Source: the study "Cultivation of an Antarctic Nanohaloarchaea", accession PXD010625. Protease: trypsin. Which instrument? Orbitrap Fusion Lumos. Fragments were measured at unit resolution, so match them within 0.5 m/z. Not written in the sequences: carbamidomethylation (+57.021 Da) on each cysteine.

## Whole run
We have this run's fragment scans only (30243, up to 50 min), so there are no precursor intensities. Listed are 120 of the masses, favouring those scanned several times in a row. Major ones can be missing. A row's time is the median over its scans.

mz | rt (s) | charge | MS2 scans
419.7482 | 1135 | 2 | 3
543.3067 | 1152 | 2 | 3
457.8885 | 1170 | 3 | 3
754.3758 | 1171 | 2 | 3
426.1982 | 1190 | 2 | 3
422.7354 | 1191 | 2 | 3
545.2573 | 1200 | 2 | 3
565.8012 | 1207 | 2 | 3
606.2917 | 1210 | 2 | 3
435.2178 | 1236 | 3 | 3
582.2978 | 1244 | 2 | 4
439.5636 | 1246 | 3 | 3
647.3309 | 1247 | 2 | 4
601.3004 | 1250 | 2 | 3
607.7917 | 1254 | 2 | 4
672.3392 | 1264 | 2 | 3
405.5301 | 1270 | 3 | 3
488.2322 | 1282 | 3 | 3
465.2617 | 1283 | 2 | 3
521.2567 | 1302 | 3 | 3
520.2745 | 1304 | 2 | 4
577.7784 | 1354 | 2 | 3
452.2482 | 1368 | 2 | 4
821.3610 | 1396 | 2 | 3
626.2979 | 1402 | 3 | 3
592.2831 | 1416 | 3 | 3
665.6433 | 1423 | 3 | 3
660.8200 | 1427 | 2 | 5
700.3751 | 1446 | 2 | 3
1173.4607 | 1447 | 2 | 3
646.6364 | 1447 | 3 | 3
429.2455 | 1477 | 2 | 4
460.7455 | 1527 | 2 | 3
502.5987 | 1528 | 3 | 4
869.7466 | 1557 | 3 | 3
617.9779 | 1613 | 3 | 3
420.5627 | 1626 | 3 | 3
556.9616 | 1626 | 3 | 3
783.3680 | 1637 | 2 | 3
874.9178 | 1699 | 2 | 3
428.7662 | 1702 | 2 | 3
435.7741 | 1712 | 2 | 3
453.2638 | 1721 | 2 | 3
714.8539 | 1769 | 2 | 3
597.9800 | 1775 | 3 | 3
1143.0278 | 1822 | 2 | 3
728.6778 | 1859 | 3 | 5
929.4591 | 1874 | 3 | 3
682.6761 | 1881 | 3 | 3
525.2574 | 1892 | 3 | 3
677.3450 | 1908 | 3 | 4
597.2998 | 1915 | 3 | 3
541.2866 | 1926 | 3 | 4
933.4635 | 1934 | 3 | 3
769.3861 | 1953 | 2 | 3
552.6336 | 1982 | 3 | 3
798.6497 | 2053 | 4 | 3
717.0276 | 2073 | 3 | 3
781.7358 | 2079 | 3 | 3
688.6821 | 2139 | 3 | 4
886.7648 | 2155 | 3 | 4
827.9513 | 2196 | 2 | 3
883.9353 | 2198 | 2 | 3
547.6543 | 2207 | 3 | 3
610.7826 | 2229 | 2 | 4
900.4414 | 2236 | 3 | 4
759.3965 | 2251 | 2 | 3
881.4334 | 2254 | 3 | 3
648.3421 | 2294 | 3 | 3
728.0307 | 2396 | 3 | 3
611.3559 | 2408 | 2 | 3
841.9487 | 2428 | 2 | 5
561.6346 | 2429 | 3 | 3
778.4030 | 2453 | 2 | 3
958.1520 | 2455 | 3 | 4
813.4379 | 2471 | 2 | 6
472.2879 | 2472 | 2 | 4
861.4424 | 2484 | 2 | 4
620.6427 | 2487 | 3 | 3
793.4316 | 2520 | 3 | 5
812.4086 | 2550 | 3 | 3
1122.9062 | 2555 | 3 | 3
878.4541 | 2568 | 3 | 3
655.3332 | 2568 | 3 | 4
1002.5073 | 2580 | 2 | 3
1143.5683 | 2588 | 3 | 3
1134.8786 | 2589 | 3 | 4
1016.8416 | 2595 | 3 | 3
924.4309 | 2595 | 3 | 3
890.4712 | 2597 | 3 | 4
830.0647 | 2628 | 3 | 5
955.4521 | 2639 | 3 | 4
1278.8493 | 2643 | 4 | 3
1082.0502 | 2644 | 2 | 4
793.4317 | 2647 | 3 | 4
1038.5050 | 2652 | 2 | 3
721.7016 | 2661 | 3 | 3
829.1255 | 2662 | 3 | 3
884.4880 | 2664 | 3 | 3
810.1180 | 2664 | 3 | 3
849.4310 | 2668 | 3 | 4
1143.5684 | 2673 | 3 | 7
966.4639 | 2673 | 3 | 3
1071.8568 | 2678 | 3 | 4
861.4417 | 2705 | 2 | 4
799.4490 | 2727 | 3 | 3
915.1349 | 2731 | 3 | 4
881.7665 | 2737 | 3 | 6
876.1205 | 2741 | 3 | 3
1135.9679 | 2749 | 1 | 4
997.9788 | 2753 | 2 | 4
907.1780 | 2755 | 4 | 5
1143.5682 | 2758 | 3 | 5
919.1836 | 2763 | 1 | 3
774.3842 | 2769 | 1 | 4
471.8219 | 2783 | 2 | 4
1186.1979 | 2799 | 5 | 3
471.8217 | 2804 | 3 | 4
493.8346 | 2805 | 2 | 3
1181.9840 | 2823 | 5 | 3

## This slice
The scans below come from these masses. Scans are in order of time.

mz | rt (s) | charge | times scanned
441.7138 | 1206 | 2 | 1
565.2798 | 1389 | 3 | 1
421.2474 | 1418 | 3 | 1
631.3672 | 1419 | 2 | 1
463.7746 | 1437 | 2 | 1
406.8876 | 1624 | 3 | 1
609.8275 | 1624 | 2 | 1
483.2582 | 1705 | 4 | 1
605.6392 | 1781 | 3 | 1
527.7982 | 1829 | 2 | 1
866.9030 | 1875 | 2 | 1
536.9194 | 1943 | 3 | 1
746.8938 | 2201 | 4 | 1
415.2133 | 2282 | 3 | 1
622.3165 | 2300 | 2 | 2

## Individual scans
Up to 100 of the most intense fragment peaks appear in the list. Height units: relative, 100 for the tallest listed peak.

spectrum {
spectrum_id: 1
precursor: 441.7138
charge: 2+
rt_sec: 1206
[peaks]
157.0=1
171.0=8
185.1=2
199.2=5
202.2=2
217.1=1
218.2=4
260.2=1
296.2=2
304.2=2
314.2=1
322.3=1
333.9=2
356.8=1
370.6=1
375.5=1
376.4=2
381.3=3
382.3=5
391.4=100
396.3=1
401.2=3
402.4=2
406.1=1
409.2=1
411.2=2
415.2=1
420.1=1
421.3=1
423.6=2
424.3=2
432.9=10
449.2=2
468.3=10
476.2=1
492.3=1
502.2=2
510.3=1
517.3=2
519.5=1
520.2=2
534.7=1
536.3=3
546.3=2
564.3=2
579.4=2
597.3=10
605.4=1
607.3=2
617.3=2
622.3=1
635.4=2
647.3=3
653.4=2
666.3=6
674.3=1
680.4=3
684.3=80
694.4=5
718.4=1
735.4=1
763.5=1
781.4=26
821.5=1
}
Proposed peptide: TPSESYAK [very high]
What each peak is:
ion	m/z
a2	171.0
b2	199.2
y2	218.2
y3	381.3
y7^2	391.4
p-18^2	432.9
y4	468.3
y5-18	579.4
y5	597.3
b6-18	647.3
y6-18	666.3
y6	684.3
y7	781.4

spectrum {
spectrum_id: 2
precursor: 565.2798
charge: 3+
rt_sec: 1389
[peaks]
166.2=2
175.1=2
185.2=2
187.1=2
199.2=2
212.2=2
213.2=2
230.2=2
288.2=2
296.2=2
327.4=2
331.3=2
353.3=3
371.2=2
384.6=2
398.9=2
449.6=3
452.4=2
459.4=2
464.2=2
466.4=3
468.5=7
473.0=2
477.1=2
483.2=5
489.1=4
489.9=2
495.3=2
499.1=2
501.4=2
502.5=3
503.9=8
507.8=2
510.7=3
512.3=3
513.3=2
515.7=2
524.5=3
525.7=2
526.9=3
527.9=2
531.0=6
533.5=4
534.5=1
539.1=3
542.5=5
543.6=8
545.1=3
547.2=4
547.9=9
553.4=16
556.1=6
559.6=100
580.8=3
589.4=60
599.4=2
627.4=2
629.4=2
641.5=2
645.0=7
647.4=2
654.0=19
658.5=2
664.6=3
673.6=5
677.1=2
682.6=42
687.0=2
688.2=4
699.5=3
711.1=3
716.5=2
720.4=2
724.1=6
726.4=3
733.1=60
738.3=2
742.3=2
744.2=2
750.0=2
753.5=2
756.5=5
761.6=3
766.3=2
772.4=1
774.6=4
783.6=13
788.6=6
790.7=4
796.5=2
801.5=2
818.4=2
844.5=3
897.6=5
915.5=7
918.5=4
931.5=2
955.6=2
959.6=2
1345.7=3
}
Proposed peptide: QTTGEGNAGGYVVERR [very high]
What each peak is:
ion	m/z
y1	175.1
y8^2	468.5
b5-18	499.1
y9^2	503.9
y11^2	589.4
y12^2	654.0
y5	658.5
y13^2 or b14^2	682.6
b7	688.2
y14^2	733.1
y15^2	783.6

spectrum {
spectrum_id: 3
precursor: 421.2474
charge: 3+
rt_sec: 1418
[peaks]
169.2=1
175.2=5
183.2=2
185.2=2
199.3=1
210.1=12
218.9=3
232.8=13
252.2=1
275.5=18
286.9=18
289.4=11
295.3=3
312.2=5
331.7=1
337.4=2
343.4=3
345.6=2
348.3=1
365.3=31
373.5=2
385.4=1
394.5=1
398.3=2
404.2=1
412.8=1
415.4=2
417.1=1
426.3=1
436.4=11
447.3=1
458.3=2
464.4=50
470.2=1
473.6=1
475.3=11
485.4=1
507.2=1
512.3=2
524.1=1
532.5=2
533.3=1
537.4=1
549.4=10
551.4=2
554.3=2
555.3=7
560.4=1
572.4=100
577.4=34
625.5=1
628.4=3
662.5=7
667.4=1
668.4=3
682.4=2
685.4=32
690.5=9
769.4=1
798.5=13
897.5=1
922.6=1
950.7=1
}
Proposed peptide: RAHVILPYHR [very high]
What each peak is:
ion	m/z
y1	175.2
b3^2	183.2
b2-18	210.1
b4^2	232.8
y4^2	286.9
b5^2	289.4
y2-17	295.3
y2	312.2
y5^2	343.4
b3	365.3
a4	436.4
b4	464.4
y3	475.3
a5	549.4
y4-17	555.3
y4	572.4
b5	577.4
a6	662.5
y5-17	668.4
y5	685.4
b6	690.5
y6	798.5

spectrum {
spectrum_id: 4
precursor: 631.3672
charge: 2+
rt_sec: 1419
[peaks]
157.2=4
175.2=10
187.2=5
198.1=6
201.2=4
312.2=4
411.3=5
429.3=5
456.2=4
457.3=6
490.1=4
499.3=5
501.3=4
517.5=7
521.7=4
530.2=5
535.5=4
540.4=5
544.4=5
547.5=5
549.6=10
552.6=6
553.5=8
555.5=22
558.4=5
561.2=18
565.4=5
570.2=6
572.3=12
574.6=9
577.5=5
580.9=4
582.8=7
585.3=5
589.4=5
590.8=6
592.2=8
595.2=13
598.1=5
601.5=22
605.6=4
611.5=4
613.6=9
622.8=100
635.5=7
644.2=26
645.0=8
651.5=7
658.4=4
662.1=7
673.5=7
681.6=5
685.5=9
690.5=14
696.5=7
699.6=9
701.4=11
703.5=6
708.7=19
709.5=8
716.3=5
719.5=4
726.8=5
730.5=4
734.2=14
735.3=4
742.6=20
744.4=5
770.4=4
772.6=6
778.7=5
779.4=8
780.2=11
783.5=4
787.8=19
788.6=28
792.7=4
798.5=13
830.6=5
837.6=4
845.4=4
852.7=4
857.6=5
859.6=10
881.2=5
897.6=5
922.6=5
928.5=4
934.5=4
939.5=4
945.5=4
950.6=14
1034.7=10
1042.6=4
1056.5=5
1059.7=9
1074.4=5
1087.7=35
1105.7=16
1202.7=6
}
Same neutral mass as scan 3, in a different charge state and at about the same time. Recurring here: scan 3's b5, b6, y1, y2, y4, y5 and y6.
Proposed peptide: RAHVILPYHR [very high]
What each peak is:
ion	m/z
y1-18	157.2
y1	175.2
y2	312.2
y3-18	457.3
y4	572.3
b5	577.5
p-18^2	622.8
b6-17	673.5
y5	685.5
b6	690.5
y6	798.5
y7	897.6
a8	922.6
b8	950.6
y8	1034.7
a9	1059.7
b9	1087.7
y9	1105.7

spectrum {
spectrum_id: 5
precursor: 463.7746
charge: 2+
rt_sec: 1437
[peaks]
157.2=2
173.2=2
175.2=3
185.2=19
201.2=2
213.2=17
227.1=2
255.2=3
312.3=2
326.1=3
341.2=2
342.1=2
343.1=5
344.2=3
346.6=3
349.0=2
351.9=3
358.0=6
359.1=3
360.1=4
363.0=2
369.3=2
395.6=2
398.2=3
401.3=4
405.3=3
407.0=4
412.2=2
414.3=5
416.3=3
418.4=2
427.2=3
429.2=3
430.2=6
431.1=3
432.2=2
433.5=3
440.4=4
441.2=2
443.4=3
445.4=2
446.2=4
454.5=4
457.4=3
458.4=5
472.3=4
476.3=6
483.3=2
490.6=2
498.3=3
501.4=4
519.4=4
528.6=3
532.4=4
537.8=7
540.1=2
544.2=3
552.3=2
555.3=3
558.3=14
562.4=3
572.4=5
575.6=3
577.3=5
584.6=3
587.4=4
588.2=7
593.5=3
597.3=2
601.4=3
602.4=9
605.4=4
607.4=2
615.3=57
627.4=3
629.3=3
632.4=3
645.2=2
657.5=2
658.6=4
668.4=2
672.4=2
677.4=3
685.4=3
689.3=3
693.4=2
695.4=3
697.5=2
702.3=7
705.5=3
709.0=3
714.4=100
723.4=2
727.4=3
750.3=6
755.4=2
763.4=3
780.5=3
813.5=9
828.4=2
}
Proposed peptide: IVVGGSAAPR [very high]
What each peak is:
ion	m/z
y1	175.2
a2	185.2
b2	213.2
y2-17	255.2
b3	312.3
b4	369.3
y4	414.3
y5-18	483.3
y5	501.4
y6	558.3
y7-18	597.3
y7	615.3
y8	714.4
y9	813.5

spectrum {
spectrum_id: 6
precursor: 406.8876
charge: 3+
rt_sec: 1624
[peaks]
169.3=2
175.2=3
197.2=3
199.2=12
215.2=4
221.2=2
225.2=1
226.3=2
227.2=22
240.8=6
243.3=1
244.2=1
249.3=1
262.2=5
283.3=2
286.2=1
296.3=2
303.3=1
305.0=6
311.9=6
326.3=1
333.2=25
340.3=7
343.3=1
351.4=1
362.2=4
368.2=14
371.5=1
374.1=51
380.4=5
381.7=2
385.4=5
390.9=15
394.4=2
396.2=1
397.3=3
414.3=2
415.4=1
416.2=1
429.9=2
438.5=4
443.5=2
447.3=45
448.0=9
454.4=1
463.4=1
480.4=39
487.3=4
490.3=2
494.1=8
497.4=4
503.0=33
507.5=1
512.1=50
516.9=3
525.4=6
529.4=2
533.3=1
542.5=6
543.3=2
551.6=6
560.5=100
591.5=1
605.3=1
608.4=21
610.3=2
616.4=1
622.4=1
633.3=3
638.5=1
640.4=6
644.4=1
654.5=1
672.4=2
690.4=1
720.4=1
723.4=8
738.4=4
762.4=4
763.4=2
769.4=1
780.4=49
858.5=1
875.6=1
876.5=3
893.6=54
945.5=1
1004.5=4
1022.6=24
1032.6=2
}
Proposed peptide: VPELGDKFASR [very high]
What each peak is:
ion	m/z
a2	169.3
y1	175.2
b2	197.2
y2	262.2
y5^2	305.0
y3	333.2
y6^2	362.2
y10-18^3 or y10-17^3	368.2
y10^3	374.1
y7^2	390.9
y8^2	447.3
y4	480.4
y9-18^2	503.0
y9^2	512.1
y10^2	560.5
y5	608.4
y6	723.4
y7-18	762.4
y7-18 13C	763.4
y7	780.4
y8-17	876.5
y8	893.6
y9-18	1004.5
y9	1022.6

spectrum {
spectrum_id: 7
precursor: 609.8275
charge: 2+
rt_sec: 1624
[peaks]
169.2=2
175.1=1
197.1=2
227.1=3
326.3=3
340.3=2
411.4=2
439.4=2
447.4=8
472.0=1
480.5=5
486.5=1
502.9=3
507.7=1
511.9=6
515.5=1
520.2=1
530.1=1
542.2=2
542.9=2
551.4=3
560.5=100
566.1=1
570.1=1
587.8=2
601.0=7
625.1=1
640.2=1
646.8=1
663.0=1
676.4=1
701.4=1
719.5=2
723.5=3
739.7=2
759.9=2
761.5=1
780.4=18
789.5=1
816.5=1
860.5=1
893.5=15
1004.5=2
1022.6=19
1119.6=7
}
The same neutral mass as scan 6, at another charge and at about the same time. Recurring here: that scan's y4, y6, y7, y8, y8^2, y9, y9^2 and y10^2.
Proposed peptide: VPELGDKFASR [very high]
What each peak is:
ion	m/z
y1	175.1
b3	326.3
a4	411.4
b4	439.4
y8^2	447.4
y4	480.5
y9-18^2	502.9
y9^2	511.9
y10-18^2	551.4
y10^2	560.5
p-18^2	601.0
y6	723.5
y7	780.4
y8	893.5
y9	1022.6
y10	1119.6

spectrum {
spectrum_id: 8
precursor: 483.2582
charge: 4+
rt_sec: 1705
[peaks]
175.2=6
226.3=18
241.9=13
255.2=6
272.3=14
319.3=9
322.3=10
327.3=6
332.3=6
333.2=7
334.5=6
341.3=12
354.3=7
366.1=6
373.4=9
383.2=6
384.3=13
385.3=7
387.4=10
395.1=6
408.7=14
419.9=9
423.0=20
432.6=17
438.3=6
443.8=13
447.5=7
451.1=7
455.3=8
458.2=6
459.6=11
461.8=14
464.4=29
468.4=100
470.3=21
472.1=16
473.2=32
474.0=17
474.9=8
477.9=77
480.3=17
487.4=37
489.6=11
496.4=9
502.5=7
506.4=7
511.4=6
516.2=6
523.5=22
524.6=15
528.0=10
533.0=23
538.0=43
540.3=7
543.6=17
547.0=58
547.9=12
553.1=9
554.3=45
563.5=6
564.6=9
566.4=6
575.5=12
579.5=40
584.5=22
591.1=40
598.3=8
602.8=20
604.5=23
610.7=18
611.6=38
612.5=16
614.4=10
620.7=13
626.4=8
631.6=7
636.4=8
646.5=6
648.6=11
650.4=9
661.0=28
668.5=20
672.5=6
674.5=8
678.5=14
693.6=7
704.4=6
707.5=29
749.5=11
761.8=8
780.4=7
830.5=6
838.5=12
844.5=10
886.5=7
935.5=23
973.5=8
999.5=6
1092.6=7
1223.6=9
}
Proposed peptide: AAQHDLHATFMPKPIPR [very high]
What each peak is:
ion	m/z
y1	175.2
y4^2	241.9
y2	272.3
b7^2	387.4
y7^2	419.9
b8^2	423.0
y11^3	432.6
y12^3	470.3
b9^2	473.2
b5-17	506.4
b5	523.5
b10-18^2	538.0
b10^2	547.0
y14^3	554.3
y10^2	579.5
y5	610.7
y16^3	620.7
b6	636.4
b12^2	661.0
y6	707.5
y7	838.5
b8	844.5
b10	1092.6
b11	1223.6

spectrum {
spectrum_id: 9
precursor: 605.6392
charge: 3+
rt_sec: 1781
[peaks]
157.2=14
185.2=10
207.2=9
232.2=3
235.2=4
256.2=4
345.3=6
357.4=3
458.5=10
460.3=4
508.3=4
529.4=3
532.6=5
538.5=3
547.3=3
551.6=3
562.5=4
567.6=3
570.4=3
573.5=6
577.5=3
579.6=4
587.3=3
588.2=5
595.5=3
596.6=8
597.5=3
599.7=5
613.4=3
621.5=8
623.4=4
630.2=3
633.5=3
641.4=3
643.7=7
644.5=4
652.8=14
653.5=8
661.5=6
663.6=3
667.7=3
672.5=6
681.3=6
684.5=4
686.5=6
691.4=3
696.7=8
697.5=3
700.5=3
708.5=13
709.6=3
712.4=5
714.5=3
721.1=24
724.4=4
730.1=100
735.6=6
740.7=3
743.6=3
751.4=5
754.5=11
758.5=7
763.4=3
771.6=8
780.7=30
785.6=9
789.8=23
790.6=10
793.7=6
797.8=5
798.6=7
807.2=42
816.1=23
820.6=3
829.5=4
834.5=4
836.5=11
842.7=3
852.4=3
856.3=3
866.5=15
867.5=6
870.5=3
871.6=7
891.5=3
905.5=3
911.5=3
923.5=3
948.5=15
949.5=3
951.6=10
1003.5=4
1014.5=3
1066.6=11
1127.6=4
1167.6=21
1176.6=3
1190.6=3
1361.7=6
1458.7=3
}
Proposed peptide: ALATPGHTDDGASYLIGR [very high]
What each peak is:
ion	m/z
a2 or y1-18	157.2
b2	185.2
y2	232.2
b3	256.2
y3	345.3
b4	357.4
y4	458.5
y5	621.5
y12^2	652.8
y13^2	681.3
y6-17	691.4
y6	708.5
y6 13C	709.6
y14-18^2	721.1
y14^2	730.1
y15-18^2	771.6
y15^2	780.7
y16-18^2	807.2
y16^2	816.1
y8	836.5
y9	951.6
y10	1066.6
y11	1167.6
b13-18	1176.6
y13	1361.7
y14	1458.7

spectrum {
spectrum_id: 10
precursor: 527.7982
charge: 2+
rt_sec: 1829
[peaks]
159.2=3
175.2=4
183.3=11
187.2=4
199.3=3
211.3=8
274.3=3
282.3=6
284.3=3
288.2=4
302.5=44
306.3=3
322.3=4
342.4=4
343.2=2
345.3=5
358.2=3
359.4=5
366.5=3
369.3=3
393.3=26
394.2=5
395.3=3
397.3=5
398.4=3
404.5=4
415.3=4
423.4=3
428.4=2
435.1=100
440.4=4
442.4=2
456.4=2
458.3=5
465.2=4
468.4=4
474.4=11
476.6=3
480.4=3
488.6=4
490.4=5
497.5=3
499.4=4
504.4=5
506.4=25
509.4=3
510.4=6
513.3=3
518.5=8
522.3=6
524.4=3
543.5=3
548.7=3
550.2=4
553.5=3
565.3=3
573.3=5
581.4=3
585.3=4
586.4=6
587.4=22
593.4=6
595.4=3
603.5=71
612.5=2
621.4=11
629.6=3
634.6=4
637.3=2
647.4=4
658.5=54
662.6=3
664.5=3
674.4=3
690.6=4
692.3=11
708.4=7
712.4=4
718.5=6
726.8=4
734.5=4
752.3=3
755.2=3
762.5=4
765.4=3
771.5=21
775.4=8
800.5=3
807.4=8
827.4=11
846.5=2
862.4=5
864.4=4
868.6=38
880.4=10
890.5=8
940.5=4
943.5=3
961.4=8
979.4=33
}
Proposed peptide: GEPLAIEAVR [very high]
What each peak is:
ion	m/z
a2	159.2
y1	175.2
b2	187.2
y2	274.3
b3	284.3
y3	345.3
a4	369.3
b4	397.3
y8^2	435.1
b5	468.4
y4	474.4
b6	581.4
y5	587.4
y6	658.5
b7-18	692.3
y7	771.5
y8	868.6

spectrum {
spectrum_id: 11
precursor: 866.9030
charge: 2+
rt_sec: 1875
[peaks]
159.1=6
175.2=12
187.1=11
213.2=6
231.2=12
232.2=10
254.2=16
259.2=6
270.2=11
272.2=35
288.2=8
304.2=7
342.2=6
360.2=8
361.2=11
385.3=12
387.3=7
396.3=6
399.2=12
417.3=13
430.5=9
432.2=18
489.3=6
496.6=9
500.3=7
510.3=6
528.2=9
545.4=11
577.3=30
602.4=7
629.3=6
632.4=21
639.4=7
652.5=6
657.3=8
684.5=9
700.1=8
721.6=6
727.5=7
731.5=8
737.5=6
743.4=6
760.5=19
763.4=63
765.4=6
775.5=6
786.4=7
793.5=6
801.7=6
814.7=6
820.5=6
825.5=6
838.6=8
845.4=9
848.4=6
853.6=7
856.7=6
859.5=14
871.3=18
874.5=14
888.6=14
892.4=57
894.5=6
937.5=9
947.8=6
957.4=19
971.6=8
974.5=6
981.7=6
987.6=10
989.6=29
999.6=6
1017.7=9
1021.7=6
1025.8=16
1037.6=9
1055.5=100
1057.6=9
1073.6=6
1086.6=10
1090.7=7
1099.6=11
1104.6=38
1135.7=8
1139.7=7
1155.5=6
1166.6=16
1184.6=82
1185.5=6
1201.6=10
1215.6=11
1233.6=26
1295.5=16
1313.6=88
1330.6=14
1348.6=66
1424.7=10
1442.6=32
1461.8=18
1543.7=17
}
Proposed peptide: [Acetyl]-ASALDEDTQQSLAEGR [very high]
What each peak is:
ion	m/z
y1	175.2
y2	232.2
b3-18	254.2
b3	272.2
y3	361.2
b4	385.3
y4	432.2
b5	500.3
y5-17	528.2
y5	545.4
b6	629.3
y6	632.4
y13^2	731.5
y7-17	743.4
y7	760.5
b8	845.4
y8	888.6
y9-18	971.6
y9	989.6
a10	1073.6
y10-18	1086.6
y10	1104.6
y11-18	1215.6
y11	1233.6
y12-18	1330.6
y12	1348.6
y13	1461.8

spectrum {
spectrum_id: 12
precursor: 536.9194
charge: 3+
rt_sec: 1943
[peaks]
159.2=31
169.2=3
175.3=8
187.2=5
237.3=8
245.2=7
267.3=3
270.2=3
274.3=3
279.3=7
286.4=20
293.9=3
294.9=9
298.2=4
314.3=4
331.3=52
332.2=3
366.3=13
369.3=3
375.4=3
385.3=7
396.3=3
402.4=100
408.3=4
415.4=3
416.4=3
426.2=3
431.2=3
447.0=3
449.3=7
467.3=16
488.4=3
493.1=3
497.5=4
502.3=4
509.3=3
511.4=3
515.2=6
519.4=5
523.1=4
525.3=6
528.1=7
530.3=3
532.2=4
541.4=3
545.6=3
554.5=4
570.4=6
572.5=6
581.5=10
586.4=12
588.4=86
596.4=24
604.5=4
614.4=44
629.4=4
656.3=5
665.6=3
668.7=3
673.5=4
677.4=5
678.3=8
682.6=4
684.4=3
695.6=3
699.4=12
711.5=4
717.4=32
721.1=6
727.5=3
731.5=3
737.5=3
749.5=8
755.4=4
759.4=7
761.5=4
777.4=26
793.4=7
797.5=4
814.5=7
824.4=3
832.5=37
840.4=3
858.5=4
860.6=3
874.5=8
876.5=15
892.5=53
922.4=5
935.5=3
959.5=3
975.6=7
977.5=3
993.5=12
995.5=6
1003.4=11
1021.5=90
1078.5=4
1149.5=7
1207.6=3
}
Proposed peptide: VHETFYDEWAGVR [very high]
What each peak is:
ion	m/z
imm W	159.2
y1	175.3
b2	237.3
y2	274.3
y5^2	294.9
y3	331.3
b3	366.3
y4-17	385.3
y4	402.4
b4-18	449.3
b4	467.3
b8^2	511.4
y5-18	570.4
a5	586.4
y5	588.4
b5-18	596.4
b5	614.4
y6-18	699.4
y6	717.4
a6	749.5
y12^2	755.4
b6-18	759.4
b6	777.4
y7	832.5
b7-18	874.5
b7	892.5
a8	993.5
y8	995.5
b8-18	1003.4
b8	1021.5
b9	1207.6

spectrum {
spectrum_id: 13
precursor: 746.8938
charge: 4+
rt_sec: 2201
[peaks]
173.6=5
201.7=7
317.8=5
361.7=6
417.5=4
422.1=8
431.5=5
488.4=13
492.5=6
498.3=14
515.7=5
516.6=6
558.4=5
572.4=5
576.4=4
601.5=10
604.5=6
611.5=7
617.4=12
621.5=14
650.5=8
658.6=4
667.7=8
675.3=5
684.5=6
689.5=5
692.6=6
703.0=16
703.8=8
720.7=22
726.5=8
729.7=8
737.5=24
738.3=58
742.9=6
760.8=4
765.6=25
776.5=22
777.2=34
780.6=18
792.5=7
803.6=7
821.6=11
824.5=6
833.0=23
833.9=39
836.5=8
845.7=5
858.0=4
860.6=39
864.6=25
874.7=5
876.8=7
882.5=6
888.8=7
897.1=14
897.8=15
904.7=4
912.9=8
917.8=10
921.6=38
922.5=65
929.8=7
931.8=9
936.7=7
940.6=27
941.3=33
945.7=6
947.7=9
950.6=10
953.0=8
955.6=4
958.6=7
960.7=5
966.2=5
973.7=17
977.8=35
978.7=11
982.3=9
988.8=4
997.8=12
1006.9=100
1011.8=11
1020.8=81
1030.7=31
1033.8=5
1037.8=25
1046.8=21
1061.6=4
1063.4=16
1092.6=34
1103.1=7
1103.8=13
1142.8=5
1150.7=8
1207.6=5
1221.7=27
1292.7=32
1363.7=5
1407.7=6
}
Proposed peptide: YRPAITTGLGLGNSGPHAALSGLYEAIER [very high]
What each peak is:
ion	m/z
y4 or b4	488.4
b11^2	572.4
b5	601.5
y11^2	611.5
y5	617.4
b6-18	684.5
y6	780.6
y15^2	792.5
b7	803.6
b8	860.6
b18^2	882.5
y18^2	921.6
y28^3	941.3
y8	950.6
b9-18	955.6
b9	973.7
y19^2	977.8
y20-18^2	997.8
y20^2	1006.9
b10	1030.7
y9 or b22-18^2	1037.8
b22^2	1046.8
y21^2	1063.4
y10	1150.7
y11	1221.7
y12	1292.7

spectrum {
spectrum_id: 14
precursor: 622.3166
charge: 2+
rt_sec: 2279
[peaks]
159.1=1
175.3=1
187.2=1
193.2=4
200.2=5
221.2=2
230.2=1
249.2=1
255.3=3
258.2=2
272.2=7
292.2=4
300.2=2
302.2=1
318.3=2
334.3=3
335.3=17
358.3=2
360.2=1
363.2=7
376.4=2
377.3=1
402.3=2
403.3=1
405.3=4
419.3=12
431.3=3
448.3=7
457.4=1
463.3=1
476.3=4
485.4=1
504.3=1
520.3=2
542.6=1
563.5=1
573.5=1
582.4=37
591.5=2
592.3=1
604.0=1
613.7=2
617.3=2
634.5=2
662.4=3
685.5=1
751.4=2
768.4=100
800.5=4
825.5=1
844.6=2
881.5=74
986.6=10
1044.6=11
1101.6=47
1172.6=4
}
Proposed peptide: AAGYLWYFPR [very high]
What each peak is:
ion	m/z
b3	200.2
y2-17	255.3
y2	272.2
a4	335.3
b4	363.2
y3-17	402.3
y3	419.3
a5	448.3
b5	476.3
y4	582.4
b6	662.4
y5	768.4
b7	825.5
y6	881.5
y7	1044.6
y8	1101.6
y9	1172.6

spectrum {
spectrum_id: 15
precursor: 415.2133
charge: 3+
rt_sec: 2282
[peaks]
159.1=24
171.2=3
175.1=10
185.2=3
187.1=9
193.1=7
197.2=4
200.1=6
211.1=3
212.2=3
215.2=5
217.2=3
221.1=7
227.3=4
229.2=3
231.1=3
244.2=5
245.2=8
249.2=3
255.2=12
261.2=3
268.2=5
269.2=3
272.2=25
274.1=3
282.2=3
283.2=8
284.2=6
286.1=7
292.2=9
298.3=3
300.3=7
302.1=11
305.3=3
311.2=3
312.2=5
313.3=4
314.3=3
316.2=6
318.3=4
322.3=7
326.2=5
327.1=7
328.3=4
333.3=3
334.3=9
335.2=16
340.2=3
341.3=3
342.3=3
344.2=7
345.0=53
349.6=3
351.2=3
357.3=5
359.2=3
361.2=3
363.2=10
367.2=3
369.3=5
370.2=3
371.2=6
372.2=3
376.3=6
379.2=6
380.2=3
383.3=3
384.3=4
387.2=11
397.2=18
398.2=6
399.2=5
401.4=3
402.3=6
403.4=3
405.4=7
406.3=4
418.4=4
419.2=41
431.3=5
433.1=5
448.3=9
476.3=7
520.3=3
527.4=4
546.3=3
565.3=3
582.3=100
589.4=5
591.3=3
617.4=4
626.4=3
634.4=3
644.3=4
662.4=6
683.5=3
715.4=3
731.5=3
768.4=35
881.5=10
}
Same neutral mass as scan 14, in a different charge state and at about the same time. The peaks in common include scan 14's b4, b5, b6, y2, y3, y4, y5 and y6.
Proposed peptide: AAGYLWYFPR [very high]
What each peak is:
ion	m/z
imm W	159.1
y1	175.1
b3	200.1
y2-17	255.2
y2	272.2
a4	335.2
b4	363.2
y3	419.2
a5	448.3
b5	476.3
y4	582.3
b6	662.4
y5	768.4
y6	881.5

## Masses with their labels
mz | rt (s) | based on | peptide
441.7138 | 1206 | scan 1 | TPSESYAK
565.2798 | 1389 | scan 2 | QTTGEGNAGGYVVERR
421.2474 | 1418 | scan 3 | RAHVILPYHR
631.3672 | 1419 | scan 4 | RAHVILPYHR
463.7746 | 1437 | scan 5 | IVVGGSAAPR
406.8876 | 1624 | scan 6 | VPELGDKFASR
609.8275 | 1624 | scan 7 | VPELGDKFASR
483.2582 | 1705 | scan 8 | AAQHDLHATFMPKPIPR
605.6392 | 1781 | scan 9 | ALATPGHTDDGASYLIGR
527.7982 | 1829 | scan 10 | GEPLAIEAVR
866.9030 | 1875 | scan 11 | [Acetyl]-ASALDEDTQQSLAEGR
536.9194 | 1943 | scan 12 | VHETFYDEWAGVR
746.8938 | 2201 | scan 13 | YRPAITTGLGLGNSGPHAALSGLYEAIER
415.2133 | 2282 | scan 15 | AAGYLWYFPR
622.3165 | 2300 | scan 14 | AAGYLWYFPR